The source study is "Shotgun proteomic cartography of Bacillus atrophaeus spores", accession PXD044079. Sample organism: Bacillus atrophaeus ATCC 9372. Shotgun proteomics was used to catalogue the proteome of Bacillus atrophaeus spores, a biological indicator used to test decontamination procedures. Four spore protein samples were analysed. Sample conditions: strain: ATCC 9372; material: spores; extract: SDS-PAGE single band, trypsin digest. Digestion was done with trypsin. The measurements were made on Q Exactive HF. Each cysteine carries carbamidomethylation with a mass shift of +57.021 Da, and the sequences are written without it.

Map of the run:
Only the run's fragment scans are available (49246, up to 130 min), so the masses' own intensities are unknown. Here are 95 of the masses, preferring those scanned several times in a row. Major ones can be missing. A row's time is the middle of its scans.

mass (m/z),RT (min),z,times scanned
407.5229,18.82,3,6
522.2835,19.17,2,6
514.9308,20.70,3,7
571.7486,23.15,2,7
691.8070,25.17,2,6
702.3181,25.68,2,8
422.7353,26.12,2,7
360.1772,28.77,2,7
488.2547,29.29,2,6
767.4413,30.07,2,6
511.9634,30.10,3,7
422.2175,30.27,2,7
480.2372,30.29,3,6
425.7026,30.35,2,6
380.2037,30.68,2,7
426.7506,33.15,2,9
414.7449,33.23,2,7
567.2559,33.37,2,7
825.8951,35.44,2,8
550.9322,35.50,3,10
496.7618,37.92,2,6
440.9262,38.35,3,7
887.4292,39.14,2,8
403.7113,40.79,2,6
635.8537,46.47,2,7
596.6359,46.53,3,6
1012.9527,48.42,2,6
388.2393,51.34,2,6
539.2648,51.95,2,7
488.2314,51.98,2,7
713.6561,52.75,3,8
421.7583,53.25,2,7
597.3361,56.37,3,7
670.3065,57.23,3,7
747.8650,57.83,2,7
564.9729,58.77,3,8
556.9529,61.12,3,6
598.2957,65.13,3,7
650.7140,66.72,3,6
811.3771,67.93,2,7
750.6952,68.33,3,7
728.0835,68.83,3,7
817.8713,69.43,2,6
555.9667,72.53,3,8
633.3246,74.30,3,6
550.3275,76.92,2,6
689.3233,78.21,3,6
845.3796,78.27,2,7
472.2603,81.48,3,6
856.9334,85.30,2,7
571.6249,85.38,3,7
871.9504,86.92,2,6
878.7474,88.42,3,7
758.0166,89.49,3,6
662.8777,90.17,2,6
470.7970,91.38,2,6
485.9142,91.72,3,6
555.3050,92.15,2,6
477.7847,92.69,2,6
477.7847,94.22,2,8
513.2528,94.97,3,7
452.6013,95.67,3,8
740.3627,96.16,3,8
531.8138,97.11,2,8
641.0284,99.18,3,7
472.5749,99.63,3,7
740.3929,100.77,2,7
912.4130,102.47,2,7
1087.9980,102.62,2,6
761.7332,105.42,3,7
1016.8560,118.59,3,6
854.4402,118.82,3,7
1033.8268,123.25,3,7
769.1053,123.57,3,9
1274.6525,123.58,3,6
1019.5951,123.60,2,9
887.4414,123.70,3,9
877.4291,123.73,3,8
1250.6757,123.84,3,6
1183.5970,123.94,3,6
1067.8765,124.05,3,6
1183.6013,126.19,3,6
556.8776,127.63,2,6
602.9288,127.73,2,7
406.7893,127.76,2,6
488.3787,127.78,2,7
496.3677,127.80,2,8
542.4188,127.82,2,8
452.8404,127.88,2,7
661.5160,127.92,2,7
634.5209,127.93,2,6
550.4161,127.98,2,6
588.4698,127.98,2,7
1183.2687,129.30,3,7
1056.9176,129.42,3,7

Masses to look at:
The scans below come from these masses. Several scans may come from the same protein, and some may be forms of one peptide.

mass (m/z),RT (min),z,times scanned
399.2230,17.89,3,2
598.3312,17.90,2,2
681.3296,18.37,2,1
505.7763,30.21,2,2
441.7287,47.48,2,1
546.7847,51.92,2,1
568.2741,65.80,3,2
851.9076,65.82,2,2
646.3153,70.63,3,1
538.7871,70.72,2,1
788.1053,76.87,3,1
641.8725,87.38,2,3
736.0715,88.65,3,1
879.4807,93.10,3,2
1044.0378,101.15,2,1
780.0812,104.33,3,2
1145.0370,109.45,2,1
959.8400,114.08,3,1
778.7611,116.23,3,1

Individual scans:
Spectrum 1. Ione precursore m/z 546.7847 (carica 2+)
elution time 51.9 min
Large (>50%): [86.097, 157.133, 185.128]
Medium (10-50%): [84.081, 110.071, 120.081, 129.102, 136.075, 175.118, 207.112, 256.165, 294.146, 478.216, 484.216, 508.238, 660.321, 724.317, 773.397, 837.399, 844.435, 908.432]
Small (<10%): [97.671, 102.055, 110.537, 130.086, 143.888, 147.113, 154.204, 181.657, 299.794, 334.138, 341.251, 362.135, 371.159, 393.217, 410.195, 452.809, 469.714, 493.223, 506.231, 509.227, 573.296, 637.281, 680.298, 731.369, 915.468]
Identified fragments: y1 147.113, y2 294.146, y3 393.217, y4 508.238, y5 637.281, y6 724.317, y7 837.399, y8 908.432, b2 185.128, b3 256.165, y1-H2O 129.102, y1-NH3 130.086, y6-CH4SO 660.321, y7-CH4SO 773.397, y7-H2O++ 410.195, y8-CH4SO 844.435, a2 157.133, internal DVM(+15.99) 362.135, immonium K-NH3 84.081, immonium L/I 86.097, immonium E 102.055
Sequences that fit:
1. LAALSEDVM(+15.99)K - 0.99
Protein: Phosphoglucomutase (BATR1942_02255, A0ABN3Z9K5)

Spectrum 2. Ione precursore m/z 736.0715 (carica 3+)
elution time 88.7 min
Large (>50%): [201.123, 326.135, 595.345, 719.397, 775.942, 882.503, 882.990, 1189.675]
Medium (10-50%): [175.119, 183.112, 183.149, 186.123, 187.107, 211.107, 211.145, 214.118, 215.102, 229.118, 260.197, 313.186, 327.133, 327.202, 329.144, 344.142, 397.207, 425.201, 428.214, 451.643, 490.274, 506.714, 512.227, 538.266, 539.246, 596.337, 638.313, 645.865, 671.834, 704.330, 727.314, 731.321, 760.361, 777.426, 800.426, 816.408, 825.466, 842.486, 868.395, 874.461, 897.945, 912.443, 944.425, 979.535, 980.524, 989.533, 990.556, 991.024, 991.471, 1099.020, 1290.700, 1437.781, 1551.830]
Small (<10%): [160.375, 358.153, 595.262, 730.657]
Identified fragments: y1 175.119, y3++ 186.123, y8 842.486, y9 979.535, y9++ 490.274, y11 1189.675, y11++ 595.345, y12++ 645.865, y13 1437.781, y13++ 719.397, y14++ 775.942, y15++ 825.466, y16++ 882.503, y18++ 989.533, b2 229.118, b3 344.142, y18-H2O++ 980.524, b2-H2O 211.107, b3-H2O 326.135, b4-H2O 425.201, b5-H2O 539.246, b6-H2O 638.313, a2 201.123, internal PL-CO 183.149, internal VD-CO 187.107, internal PL 211.145, internal VN 214.118, internal VD 215.102, internal VNV 313.186, internal NVI 327.202, internal DVN 329.144, internal VDVN 428.214
Sequences that fit:
1. EVDVNVIFTPLHGTANKPVR - 0.99
Protein: Phosphoglucomutase (BATR1942_02255, A0ABN3Z9K5)

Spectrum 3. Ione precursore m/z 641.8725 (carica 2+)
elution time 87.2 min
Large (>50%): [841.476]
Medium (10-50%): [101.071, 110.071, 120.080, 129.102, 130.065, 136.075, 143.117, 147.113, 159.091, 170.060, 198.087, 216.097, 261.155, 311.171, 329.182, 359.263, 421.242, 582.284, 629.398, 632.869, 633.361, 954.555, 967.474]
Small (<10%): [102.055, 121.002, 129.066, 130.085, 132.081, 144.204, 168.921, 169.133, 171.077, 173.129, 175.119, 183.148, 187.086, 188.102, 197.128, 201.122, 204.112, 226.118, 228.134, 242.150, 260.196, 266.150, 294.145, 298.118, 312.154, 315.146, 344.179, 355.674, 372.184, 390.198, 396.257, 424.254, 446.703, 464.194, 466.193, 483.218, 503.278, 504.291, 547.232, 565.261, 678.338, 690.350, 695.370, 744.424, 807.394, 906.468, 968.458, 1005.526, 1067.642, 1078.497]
Identified fragments: y1 147.113, y2 260.196, y3 359.263, y6 629.398, y7 744.424, y8 841.476, y8++ 421.242, y9 954.555, y10 1067.642, b2 216.097, b3 329.182, y1-H2O 129.102, y1-NH3 130.085, b2-H2O 198.087, b3-H2O 311.171, b3-NH3 312.154, b4-H2O 424.254, b8-H2O 807.394, b9-H2O 906.468, b10-H2O 1005.526, a1 101.071, a2 188.102, precursor-H2O++ 632.869, precursor-NH3++ 633.361, internal SI-CO 173.129, internal SI 201.122, internal PDNGV 483.218, internal PDNGVV 582.284
Sequences that fit:
1. QSILPDNGVVLK - 0.99
Protein: Phosphoglucomutase (BATR1942_02255, A0ABN3Z9K5)

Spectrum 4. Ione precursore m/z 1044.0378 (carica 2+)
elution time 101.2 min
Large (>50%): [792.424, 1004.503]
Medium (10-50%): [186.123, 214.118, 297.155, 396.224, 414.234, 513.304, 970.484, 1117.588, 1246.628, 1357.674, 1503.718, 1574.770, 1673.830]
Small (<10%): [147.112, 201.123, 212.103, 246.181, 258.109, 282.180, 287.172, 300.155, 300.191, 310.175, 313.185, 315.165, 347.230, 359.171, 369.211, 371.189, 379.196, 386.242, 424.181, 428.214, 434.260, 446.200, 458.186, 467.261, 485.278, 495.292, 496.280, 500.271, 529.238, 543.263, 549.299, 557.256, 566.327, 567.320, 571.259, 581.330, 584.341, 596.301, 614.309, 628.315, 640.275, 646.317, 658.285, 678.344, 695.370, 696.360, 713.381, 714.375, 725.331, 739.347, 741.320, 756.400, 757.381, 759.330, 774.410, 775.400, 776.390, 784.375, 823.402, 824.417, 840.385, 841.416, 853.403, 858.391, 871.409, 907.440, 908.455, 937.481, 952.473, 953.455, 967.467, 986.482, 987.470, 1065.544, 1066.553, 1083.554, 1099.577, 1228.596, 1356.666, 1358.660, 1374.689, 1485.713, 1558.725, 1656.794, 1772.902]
Identified fragments: y1 147.112, y2 246.181, y3 347.230, y4 434.260, y5 581.330, y6 695.370, y7 792.424, y8 907.440, y9 1004.503, y10 1117.588, y11 1246.628, y12 1374.689, y13 1503.718, y14 1574.770, y15 1673.830, y16 1772.902, y17++ 937.481, b2 214.118, b3 315.165, b4 414.234, b5 513.304, b6 584.341, b7 713.381, b9 970.484, b10 1083.554, y6-NH3 678.344, y7-H2O 774.410, y7-NH3 775.400, y9-H2O 986.482, y9-NH3 987.470, y10-H2O 1099.577, y12-H2O 1356.666, y12-NH3 1357.674, y13-H2O 1485.713, y15-NH3 1656.794, b3-H2O 297.155, b4-H2O 396.224, b5-H2O 495.292, b5-NH3 496.280, b6-H2O 566.327, b6-NH3 567.320, b7-NH3 696.360, b8-NH3 824.417, b9-H2O 952.473, b9-NH3 953.455, b10-H2O 1065.544, a2 186.123, a3 287.172, internal VT 201.123, internal PN 212.103, internal EQ 258.109, internal VTV-H2O 282.180, internal VAE 300.155, internal VTV 300.191, internal PNF 359.171, internal QEL 371.189, internal PDPN 424.181, internal VAEQ 428.214, internal PNFS 446.200, internal AEQE 458.186, internal PNFSTV 646.317, internal PDPNFS 658.285, b10-H2O 13C 1066.553
Sequences that fit:
1. NVTVVAEQELPDPNFSTVK - 0.99
Protein: Phosphoglucomutase (BATR1942_02255, A0ABN3Z9K5)

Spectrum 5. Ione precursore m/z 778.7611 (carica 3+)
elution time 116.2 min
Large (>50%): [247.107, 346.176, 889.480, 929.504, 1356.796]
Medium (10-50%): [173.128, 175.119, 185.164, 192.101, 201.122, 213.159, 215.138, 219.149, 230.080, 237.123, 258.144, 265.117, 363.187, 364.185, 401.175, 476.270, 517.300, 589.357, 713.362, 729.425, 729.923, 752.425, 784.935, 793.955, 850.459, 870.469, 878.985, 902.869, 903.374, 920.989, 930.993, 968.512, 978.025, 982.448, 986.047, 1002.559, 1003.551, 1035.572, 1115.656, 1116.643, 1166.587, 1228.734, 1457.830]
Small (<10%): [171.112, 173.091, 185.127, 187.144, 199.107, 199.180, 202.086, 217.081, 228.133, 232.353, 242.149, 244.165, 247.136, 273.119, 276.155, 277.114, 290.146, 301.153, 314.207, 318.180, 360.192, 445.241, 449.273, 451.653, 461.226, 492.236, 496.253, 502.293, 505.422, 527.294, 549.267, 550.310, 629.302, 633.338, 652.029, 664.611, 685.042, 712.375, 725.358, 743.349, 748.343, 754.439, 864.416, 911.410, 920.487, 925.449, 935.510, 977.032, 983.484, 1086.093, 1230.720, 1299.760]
Identified fragments: y2 276.155, y3 363.187, y4 476.270, y5 589.357, y6 752.425, y7 889.480, y7++ 445.241, y8 1002.559, y9 1115.656, y10 1228.734, y11 1299.760, y12 1356.796, y13 1457.830, y13++ 729.425, y15++ 850.459, y16++ 878.985, y17++ 929.504, y18++ 986.047, y19++ 1035.572, y20++ 1086.093, b2 265.117, b3 364.185, y2-H2O 258.144, y3-H2O++ 173.091, y14-NH3++ 784.935, y16-NH3++ 870.469, y17-H2O++ 920.487, y18-H2O++ 977.032, b2-H2O 247.107, b3-H2O 346.176, b17-H2O++ 920.989, b18-NH3++ 978.025, a2 237.123, internal TV-CO 173.128, internal AL 185.127, internal VL-CO 185.164, internal LT-CO 187.144, internal TV 201.122, internal VL 213.159, internal LT 215.138, internal SE 217.081, internal GAL 242.149, internal TGN 273.119, internal TVL 314.207, internal TGNQ 401.175, internal LLHY 527.294, y13++ 13C 729.923
Sequences that fit:
1. YTVLTGNQTGALLLHYLLSEK - 0.99
Protein: Phosphoglucomutase (BATR1942_02255, A0ABN3Z9K5)

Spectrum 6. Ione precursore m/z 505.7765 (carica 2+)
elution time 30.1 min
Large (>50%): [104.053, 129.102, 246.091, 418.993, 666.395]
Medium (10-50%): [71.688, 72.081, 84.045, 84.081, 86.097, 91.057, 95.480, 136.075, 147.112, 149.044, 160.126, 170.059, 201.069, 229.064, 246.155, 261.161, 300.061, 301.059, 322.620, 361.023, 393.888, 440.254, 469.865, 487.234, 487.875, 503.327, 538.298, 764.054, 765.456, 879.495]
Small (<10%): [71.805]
Identified fragments: y1 147.112, y4 503.327, y5 666.395, y6 765.456, y7 879.495, y7++ 440.254, b2 246.091, y1-H2O 129.102, b2-NH3 229.064, immonium V 72.081, immonium K-NH3 84.081, immonium M 104.053, immonium Y 136.075
Sequences that fit:
1. MNVYTVRK - 0.99
Protein: Phosphoglucomutase (BATR1942_02255, A0ABN3Z9K5)

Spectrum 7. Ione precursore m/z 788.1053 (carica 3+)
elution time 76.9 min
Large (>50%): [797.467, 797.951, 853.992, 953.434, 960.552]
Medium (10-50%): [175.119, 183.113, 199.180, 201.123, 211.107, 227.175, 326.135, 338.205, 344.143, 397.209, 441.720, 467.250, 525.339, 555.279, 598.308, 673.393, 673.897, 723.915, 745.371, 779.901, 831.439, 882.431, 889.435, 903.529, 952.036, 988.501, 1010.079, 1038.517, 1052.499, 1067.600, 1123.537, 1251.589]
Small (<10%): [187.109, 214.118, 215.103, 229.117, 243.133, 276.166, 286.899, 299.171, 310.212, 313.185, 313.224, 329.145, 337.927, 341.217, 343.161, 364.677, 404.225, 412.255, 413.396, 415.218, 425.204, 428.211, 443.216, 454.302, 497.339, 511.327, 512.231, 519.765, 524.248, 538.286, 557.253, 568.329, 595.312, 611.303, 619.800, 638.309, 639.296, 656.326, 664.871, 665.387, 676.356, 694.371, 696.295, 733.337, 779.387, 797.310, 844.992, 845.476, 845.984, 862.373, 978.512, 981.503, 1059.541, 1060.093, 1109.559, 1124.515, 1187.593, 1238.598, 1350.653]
Relative to scan 2, the neutral mass is about 156.10 Da heavier. The peaks in common include scan 2's b2, b3 and y1. Shifted by that mass, divided by the ion's charge: that scan's y9++ to 568.329 (y10++ here), y11++ to 673.393 (y12++ here), y12++ to 723.915 (y13++ here), y13++ to 797.467 (y14++ here), y14++ to 853.992 (y15++ here).
Identified fragments: y1 175.119, y10++ 568.329, y12++ 673.393, y13++ 723.915, y14++ 797.467, y15++ 853.992, y16++ 903.529, y17++ 960.552, y18++ 1010.079, y19++ 1067.600, b2 229.117, b3 344.143, b4 443.216, b5 557.253, b6 656.326, y7-NH3++ 412.255, y12-NH3++ 664.871, y15-H2O++ 844.992, y15-NH3++ 845.476, y17-NH3++ 952.036, b2-H2O 211.107, b3-H2O 326.135, b4-H2O 425.204, b6-H2O 638.309, b6-NH3 639.296, a2 201.123, a4 415.218, internal VD-CO 187.109, internal VN 214.118, internal VD 215.103, internal VNV 313.185, internal DVN 329.145, internal VDVN 428.211, y12++ 13C 673.897, y15-NH3++ 13C 845.984
Sequences that fit:
1. EVDVNVIFTPLHGTANKPVRR - 0.99
Protein: Phosphoglucomutase (BATR1942_02255, A0ABN3Z9K5)

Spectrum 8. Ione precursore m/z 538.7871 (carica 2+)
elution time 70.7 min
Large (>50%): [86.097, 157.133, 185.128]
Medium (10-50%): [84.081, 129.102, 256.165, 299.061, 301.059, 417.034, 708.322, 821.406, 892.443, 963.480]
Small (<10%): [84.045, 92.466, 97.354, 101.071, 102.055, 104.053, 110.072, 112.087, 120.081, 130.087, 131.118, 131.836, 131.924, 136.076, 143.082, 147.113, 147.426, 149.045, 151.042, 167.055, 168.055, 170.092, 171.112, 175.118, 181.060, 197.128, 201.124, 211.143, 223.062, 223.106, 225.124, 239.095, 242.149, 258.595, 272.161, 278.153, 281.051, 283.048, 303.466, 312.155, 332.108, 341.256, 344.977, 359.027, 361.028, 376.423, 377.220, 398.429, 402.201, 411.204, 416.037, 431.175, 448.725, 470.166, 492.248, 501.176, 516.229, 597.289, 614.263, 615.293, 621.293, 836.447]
Compared with scan 1, the neutral mass is about 16.00 Da lighter. Recurring here: that scan's b2, b3 and y1. Shifted by that mass: scan 1's y2 to 278.153, y3 to 377.220, y4 to 492.248, y5 to 621.293, y6 to 708.322.
Identified fragments: y1 147.113, y2 278.153, y3 377.220, y4 492.248, y5 621.293, y6 708.322, y7 821.406, y7++ 411.204, y8 892.443, y9 963.480, b2 185.128, b3 256.165, y1-H2O 129.102, y1-NH3 130.087, y7-H2O++ 402.201, a2 157.133, internal AA 143.082, internal LS 201.124, internal ALS 272.161, internal SED 332.108, internal SEDV 431.175, immonium E-H2O 84.045, immonium K-NH3 84.081, immonium L/I 86.097, immonium E 102.055, immonium M 104.053
Sequences that fit:
1. LAALSEDVMK - 0.99
Protein: Phosphoglucomutase (BATR1942_02255, A0ABN3Z9K5)

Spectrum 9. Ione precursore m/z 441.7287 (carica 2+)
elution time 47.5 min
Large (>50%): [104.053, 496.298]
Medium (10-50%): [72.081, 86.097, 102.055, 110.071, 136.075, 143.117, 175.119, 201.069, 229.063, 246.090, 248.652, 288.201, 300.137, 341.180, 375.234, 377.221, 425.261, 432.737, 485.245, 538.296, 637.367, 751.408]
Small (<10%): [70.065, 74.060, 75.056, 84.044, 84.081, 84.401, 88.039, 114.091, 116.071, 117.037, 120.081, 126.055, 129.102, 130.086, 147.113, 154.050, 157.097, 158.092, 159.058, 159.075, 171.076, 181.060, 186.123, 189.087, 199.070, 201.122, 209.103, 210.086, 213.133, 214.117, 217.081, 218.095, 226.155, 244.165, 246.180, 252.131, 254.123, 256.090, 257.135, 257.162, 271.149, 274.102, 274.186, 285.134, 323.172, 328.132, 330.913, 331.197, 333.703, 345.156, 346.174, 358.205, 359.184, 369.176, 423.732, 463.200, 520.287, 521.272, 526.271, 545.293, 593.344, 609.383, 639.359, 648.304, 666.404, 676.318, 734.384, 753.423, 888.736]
Relative to scan 6, this peptide measures about 128.10 Da lighter. Recurring here: that scan's b2. Moved by the same mass: that scan's y4 to 375.234 (y3 here), y5 to 538.296 (y4 here), y6 to 637.367 (y5 here), y7 to 751.408 (y6 here).
Identified fragments: y1 175.119, y2 274.186, y3 375.234, y4 538.296, y5 637.367, y6 751.408, b2 246.090, b3 345.156, y1-NH3 158.092, y2-NH3 257.162, y3-NH3 358.205, y4-H2O 520.287, y4-NH3 521.272, y6-NH3 734.384, b2-NH3 229.063, b3-NH3 328.132, a2 218.095, internal NV-CO 186.123, internal TV 201.122, internal NV 214.117, immonium V 72.081, immonium T 74.060, immonium M 104.053, immonium Y 136.075
Sequences that fit:
1. MNVYTVR - 0.99
Protein: Phosphoglucomutase (BATR1942_02255, A0ABN3Z9K5)
Another precursor seems to contribute: NRVDYMDVSPK, 3+, precursor 441.88. Ions: y1 147.113, y2 244.165, b2 271.149, y3 331.197, b4 485.245, y5 545.293, b5 648.304

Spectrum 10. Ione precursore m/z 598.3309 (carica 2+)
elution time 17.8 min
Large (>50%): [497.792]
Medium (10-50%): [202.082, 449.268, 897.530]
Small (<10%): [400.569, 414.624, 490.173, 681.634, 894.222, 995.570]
Identified fragments: y8 897.530, y8++ 449.268, y9++ 497.792, b2 202.082
Sequences that fit:
1. SNPPQQIAGKR - 0.60
Protein: Phosphoglucomutase (BATR1942_02255, A0ABN3Z9K5), if the peptide is right

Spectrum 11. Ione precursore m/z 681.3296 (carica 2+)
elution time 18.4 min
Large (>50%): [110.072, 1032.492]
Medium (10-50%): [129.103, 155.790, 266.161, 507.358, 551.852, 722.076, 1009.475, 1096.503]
Identified fragments: y9 1009.475, y10 1096.503, b2 266.161, y1-H2O 129.103, immonium H 110.072
Sequences that fit:
1. HKSPEFAM(+15.99)EAAK - 0.60
Protein: Phosphoglucomutase (BATR1942_02255, A0ABN3Z9K5), if the peptide is right

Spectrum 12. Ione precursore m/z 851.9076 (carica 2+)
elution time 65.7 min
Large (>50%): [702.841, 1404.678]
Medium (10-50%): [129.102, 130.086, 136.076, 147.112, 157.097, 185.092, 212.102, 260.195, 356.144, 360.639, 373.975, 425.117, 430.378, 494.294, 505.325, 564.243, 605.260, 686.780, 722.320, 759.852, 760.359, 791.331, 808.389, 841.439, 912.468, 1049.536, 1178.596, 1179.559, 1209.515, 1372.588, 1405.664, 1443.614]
Identified fragments: y1 147.112, y2 260.195, y4 494.294, y7 841.439, y8 912.468, y9 1049.536, y10 1178.596, y12 1404.678, y12++ 702.841, y13++ 759.852, y14++ 808.389, b2 185.092, b7 791.331, b11 1209.515, b11++ 605.260, b12 1372.588, b13 1443.614, b13++ 722.320, y1-H2O 129.102, y1-NH3 130.086, a2 157.097, internal PN 212.102, internal PEE 356.144, internal PEEHA 564.243, immonium Y 136.076, y13++ 13C 760.359
Sequences that fit:
1. SPNPEEHAAFEYAIK - 0.99
Protein: Phosphoglucomutase (BATR1942_02255, A0ABN3Z9K5)

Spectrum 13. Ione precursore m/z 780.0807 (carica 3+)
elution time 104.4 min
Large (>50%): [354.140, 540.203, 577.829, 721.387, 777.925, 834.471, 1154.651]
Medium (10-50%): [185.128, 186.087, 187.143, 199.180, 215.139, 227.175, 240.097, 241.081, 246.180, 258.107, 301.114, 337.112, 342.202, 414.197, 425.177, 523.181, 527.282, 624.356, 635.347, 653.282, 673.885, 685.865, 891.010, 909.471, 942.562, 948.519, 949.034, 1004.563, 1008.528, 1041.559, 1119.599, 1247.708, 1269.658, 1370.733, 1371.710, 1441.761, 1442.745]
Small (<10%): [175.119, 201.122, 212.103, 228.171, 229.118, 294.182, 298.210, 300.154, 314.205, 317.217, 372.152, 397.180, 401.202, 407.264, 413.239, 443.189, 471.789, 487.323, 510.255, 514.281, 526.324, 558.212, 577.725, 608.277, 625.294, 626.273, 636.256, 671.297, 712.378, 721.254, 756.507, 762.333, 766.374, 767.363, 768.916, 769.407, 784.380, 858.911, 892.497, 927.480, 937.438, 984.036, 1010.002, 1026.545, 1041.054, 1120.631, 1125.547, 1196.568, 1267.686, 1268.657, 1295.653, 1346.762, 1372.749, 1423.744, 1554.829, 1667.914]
Identified fragments: y2 246.180, y3 317.217, y5 487.323, y7 756.507, y9 942.562, y9++ 471.789, y11 1154.651, y11++ 577.829, y12 1269.658, y12++ 635.347, y13 1370.733, y13++ 685.865, y14 1441.761, y14++ 721.387, y15 1554.829, y15++ 777.925, y16 1667.914, y16++ 834.471, y17++ 891.010, y18++ 948.519, y19++ 984.036, y20++ 1041.054, b2 258.107, b3 372.152, b4 443.189, b5 558.212, b6 671.297, b7 784.380, y2-H2O 228.171, y14-H2O 1423.744, y14-H2O++ 712.378, y15-H2O++ 768.916, y15-NH3++ 769.407, b2-H2O 240.097, b2-NH3 241.081, b3-H2O 354.140, b4-H2O 425.177, b5-H2O 540.203, b6-H2O 653.282, b7-H2O 766.374, b7-NH3 767.363, internal IA 185.128, internal NA 186.087, internal IL-CO 199.180, internal DI-CO 201.122, internal IL 227.175, internal DI 229.118, internal LIA 298.210, internal ADI 300.154, internal NAD 301.114, internal DIL 342.202, internal IATD 401.202, internal ADIL 413.239, internal NADI 414.197, y20++ 13C 1041.559
Sequences that fit:
1. EQNADILIATDPDADRLGIAVK - 0.99
Protein: Phosphoglucomutase (BATR1942_02255, A0ABN3Z9K5)

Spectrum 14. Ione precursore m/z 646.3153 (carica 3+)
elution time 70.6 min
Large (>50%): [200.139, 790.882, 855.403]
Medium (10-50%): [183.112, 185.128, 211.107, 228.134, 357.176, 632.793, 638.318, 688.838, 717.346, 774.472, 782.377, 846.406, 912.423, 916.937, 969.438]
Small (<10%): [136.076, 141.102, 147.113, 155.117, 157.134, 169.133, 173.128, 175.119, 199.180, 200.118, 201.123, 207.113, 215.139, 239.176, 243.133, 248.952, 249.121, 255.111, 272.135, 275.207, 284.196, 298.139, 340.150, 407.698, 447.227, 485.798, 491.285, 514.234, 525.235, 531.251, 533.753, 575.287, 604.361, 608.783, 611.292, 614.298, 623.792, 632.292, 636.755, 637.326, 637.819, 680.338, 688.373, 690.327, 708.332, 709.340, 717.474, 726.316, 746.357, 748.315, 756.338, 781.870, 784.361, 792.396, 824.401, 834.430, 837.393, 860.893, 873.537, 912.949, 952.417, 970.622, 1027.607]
Identified fragments: y1 175.119, y4 447.227, y6 575.287, y7 688.373, y13++ 638.318, y14++ 688.838, y15++ 717.346, y16++ 790.882, y17++ 855.403, b2 228.134, b3 357.176, y2-NH3 272.135, y16-H2O++ 781.870, b2-NH3 211.107, b3-NH3 340.150, a2 200.139, internal LE-CO 215.139, internal LE 243.133
Sequences that fit:
1. NLEFGTGGMRGEIGAGTNR - 0.99
Protein: Phosphoglucomutase (BATR1942_02255, A0ABN3Z9K5)
Another precursor seems to contribute: SFRYTEQGPVGLLTDKK, 3+, precursor 647.01. Ions: y1 147.113, y2 275.207, y5 604.361, y7 774.472, b6 784.361, y8 873.537, b7 912.423, b8 969.438, y10 1027.607

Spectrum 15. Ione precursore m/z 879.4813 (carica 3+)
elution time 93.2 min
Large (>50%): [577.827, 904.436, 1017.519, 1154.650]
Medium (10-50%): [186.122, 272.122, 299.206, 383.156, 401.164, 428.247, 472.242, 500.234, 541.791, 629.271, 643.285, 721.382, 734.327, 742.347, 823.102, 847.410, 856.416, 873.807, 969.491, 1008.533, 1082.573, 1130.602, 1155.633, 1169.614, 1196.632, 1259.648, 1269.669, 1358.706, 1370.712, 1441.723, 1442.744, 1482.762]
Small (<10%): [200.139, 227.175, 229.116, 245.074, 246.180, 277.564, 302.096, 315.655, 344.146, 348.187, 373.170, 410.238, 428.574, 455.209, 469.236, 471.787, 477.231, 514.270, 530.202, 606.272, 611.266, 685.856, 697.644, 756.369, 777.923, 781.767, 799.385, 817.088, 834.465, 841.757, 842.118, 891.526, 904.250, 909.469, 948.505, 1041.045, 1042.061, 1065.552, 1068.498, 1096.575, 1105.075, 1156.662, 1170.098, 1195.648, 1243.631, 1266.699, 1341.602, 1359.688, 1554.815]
Compared with scan 13, this peptide measures about 298.20 Da heavier. Recurring here: scan 13's y13, y13++, y14++, y15, y15++, y16++, y18++ and y20++. Moved by the same mass: that scan's b5 to 856.416 (b8 here), b6 to 969.491 (b9 here), b7 to 1082.573 (b10 here).
Identified fragments: y2 246.180, y9++ 471.787, y11 1154.650, y11++ 577.827, y12 1269.669, y13 1370.712, y13++ 685.856, y14++ 721.382, y15 1554.815, y15++ 777.923, y16++ 834.465, y18++ 948.505, y20++ 1041.045, y21++ 1105.075, y22++ 1169.614, b3 299.206, b4 428.247, b8 856.416, b9 969.491, b10 1082.573, b10++ 541.791, b11 1195.648, b12 1266.699, b14 1482.762, y21-NH3++ 1096.575, b4-H2O 410.238, b10-NH3 1065.552, precursor-NH3+++ 873.807, internal DAD 302.096
Sequences that fit:
1. LGKEQNADILIATDPDADRLGIAVK - 0.99
Protein: Phosphoglucomutase (BATR1942_02255, A0ABN3Z9K5)
Another precursor seems to contribute: VGDEVEIIGLQEENSK, 2+, precursor 879.94. Ions: b3 272.122, y3 348.187, b4 401.164, b5 500.234, y5 606.272, b6 629.271, y6 734.327, y7 847.410, y8 904.436, y9 1017.519, y10 1130.602, y12 1358.706

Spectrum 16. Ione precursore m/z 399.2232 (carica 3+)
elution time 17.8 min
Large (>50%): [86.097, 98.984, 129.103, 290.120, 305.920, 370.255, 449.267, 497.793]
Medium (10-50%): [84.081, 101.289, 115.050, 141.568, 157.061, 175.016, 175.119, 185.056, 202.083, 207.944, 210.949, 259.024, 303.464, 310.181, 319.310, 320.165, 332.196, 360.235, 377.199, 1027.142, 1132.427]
Identified fragments: y1 175.119, y3 360.235, y8++ 449.267, y9++ 497.793, y9+++ 332.196, b2 202.083, b2-NH3 185.056, immonium K-NH3 84.081, immonium L/I 86.097
Sequences that fit:
1. SNPPQQIAGKR - 0.90
Protein: Phosphoglucomutase (BATR1942_02255, A0ABN3Z9K5)

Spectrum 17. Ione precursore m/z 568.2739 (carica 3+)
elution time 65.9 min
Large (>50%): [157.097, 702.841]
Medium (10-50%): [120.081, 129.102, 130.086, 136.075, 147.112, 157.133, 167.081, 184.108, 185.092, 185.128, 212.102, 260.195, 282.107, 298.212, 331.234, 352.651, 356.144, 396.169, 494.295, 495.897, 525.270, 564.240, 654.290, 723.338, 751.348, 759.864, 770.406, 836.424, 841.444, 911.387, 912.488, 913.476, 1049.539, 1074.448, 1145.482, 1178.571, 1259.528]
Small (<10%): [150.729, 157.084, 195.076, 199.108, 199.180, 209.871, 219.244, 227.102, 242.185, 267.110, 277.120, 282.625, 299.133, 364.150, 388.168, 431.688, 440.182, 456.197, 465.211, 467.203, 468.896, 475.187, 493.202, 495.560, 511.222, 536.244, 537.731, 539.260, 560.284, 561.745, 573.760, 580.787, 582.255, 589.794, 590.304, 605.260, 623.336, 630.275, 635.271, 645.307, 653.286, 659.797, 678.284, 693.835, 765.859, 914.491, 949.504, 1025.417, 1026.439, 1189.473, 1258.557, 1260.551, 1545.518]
Same neutral mass as scan 12, at another charge and at about the same time. Recurring here: that scan's y2, y4, y7, y8, y9, y10, y12++ and y13++.
Identified fragments: y1 147.112, y2 260.195, y3 331.234, y4 494.295, y5 623.336, y6 770.406, y7 841.444, y8 912.488, y9 1049.539, y9++ 525.270, y10 1178.571, y10++ 589.794, y12++ 702.841, y12+++ 468.896, y13++ 759.864, y14+++ 539.260, b2 185.092, b3 299.133, b7++ 396.169, b8++ 431.688, b9++ 467.203, b11++ 605.260, y1-H2O 129.102, y1-NH3 130.086, y2-H2O 242.185, y10-H2O++ 580.787, y11-H2O++ 645.307, y12-H2O++ 693.835, y13-NH3++ 751.348, b2-H2O 167.081, b3-NH3 282.107, b12-NH3++ 678.284, a2 157.097, internal AI-CO 157.133, internal PN-CO 184.108, internal AI 185.128, internal PE-CO 199.108, internal PN 212.102, internal PE 227.102, internal EH 267.110, internal FE 277.120, internal PEE 356.144, internal EYA 364.150, internal FEY 440.182, internal PEEH 493.202, internal PEEHA 564.240, immonium F 120.081, immonium Y 136.075
Sequences that fit:
1. SPNPEEHAAFEYAIK - 0.99
Protein: Phosphoglucomutase (BATR1942_02255, A0ABN3Z9K5)

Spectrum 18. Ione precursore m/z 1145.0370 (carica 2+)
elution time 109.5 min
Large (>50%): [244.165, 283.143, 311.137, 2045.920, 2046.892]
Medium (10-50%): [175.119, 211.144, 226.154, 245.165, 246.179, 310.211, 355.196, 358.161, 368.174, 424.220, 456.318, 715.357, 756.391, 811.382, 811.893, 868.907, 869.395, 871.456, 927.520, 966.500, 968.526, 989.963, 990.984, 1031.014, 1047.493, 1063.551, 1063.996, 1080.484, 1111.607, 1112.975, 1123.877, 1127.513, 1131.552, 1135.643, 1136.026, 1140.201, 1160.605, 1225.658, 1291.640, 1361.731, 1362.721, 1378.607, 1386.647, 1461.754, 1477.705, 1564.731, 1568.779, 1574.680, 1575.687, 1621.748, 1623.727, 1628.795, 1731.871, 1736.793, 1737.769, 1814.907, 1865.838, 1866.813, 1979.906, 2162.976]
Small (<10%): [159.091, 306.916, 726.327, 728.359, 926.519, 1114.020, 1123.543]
Identified fragments: y2 244.165, y7 715.357, y8 871.456, y11 1291.640, y12 1477.705, y13 1564.731, y14 1621.748, y14++ 811.382, y15 1736.793, y15++ 868.907, y16 1865.838, y17++ 989.963, b2 311.137, b3 424.220, b12 1574.680, b17 2045.920, y2-H2O 226.154, y3-H2O 355.196, a2 283.143, precursor-H2O++ 1136.026, internal LED 358.161, immonium W 159.091, b12 13C 1575.687
Sequences that fit:
1. YFLEDGSWFCLRPSGTEPK - 0.99
Protein: Phosphoglucomutase (BATR1942_02255, A0ABN3Z9K5)

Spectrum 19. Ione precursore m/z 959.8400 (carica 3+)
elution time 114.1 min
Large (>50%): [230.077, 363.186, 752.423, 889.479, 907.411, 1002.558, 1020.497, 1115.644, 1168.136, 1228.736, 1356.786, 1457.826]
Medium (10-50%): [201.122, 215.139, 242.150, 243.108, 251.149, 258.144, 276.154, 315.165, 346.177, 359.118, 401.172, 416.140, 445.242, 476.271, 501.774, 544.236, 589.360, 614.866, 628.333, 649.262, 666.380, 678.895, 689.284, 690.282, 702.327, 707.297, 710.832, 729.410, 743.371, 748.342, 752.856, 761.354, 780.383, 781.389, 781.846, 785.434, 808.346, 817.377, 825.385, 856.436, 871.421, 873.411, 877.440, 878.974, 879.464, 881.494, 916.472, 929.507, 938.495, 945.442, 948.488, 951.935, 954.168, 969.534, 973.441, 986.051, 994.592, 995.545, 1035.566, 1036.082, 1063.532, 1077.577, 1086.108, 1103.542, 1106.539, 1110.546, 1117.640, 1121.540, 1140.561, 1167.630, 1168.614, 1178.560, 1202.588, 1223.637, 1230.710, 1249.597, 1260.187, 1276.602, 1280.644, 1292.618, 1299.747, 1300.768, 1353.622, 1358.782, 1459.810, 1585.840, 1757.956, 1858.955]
Compared with scan 5, this peptide measures about 543.24 Da heavier. The peaks in common include that scan's y12, y13, y13++, y16++, y17++, y18++, y19++ and y20++. Moved by the same mass: that scan's b2 to 808.346 (b7 here), b3 to 907.411 (b8 here).
Identified fragments: y2 276.154, y3 363.186, y4 476.271, y5 589.360, y6 752.423, y7 889.479, y7++ 445.242, y8 1002.558, y9 1115.644, y10 1228.736, y10++ 614.866, y11 1299.747, y12 1356.786, y12++ 678.895, y13 1457.826, y13++ 729.410, y16++ 878.974, y17++ 929.507, y18++ 986.051, y19++ 1035.566, y20++ 1086.108, y21++ 1167.630, y23++ 1260.187, b2 230.077, b3 359.118, b4 416.140, b5 544.236, b6 707.297, b7 808.346, b8 907.411, b9 1020.497, b10 1121.540, b11 1178.560, b12 1292.618, b13++ 710.832, b14++ 761.354, b16++ 825.385, b20++ 1063.532, y2-H2O 258.144, y20-NH3++ 1077.577, b6-H2O 689.284, b6-NH3 690.282, b10-H2O 1103.542, b13-NH3++ 702.327, b14-NH3++ 752.856, b17-NH3++ 873.411, precursor-NH3+++ 954.168, internal TV 201.122, internal LT 215.139, internal GAL 242.150, internal NQ 243.108, internal LH 251.149, internal EGK 315.165, y21++ 13C 1168.136
Sequences that fit:
1. NDEGKYTVLTGNQTGALLLHYLLSEK - 0.99
Protein: Phosphoglucomutase (BATR1942_02255, A0ABN3Z9K5)

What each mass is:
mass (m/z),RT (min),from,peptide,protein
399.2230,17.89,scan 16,SNPPQQIAGKR,Phosphoglucomutase (A0ABN3Z9K5)
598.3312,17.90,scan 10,SNPPQQIAGKR (uncertain),"Phosphoglucomutase (A0ABN3Z9K5), if the peptide is right"
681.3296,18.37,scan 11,HKSPEFAM(+15.99)EAAK (uncertain),"Phosphoglucomutase (A0ABN3Z9K5), if the peptide is right"
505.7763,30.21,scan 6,MNVYTVRK,Phosphoglucomutase (A0ABN3Z9K5)
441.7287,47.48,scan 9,MNVYTVR,Phosphoglucomutase (A0ABN3Z9K5)
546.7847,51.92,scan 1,LAALSEDVM(+15.99)K,Phosphoglucomutase (A0ABN3Z9K5)
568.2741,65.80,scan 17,SPNPEEHAAFEYAIK,Phosphoglucomutase (A0ABN3Z9K5)
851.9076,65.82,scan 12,SPNPEEHAAFEYAIK,Phosphoglucomutase (A0ABN3Z9K5)
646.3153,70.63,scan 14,NLEFGTGGMRGEIGAGTNR,Phosphoglucomutase (A0ABN3Z9K5)
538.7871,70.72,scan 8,LAALSEDVMK,Phosphoglucomutase (A0ABN3Z9K5)
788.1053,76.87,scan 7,EVDVNVIFTPLHGTANKPVRR,Phosphoglucomutase (A0ABN3Z9K5)
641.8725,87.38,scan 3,QSILPDNGVVLK,Phosphoglucomutase (A0ABN3Z9K5)
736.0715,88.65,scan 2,EVDVNVIFTPLHGTANKPVR,Phosphoglucomutase (A0ABN3Z9K5)
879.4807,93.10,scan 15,LGKEQNADILIATDPDADRLGIAVK,Phosphoglucomutase (A0ABN3Z9K5)
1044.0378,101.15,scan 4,NVTVVAEQELPDPNFSTVK,Phosphoglucomutase (A0ABN3Z9K5)
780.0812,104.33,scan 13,EQNADILIATDPDADRLGIAVK,Phosphoglucomutase (A0ABN3Z9K5)
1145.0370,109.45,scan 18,YFLEDGSWFCLRPSGTEPK,Phosphoglucomutase (A0ABN3Z9K5)
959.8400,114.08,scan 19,NDEGKYTVLTGNQTGALLLHYLLSEK,Phosphoglucomutase (A0ABN3Z9K5)
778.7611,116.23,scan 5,YTVLTGNQTGALLLHYLLSEK,Phosphoglucomutase (A0ABN3Z9K5)

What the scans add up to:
- Scans 1, 2, 3, 4, 5, 6, 7, 8, 9, 12, 13, 14, 15, 16, 17, 18 and 19: 15 peptides of Phosphoglucomutase (BATR1942_02255, A0ABN3Z9K5). These scans cover residues 41-67, 227-247, 256-340, 343-354, 481-491, 524-542 and 561-570 of its 582 residues. Scans 10 and 11 may belong here too.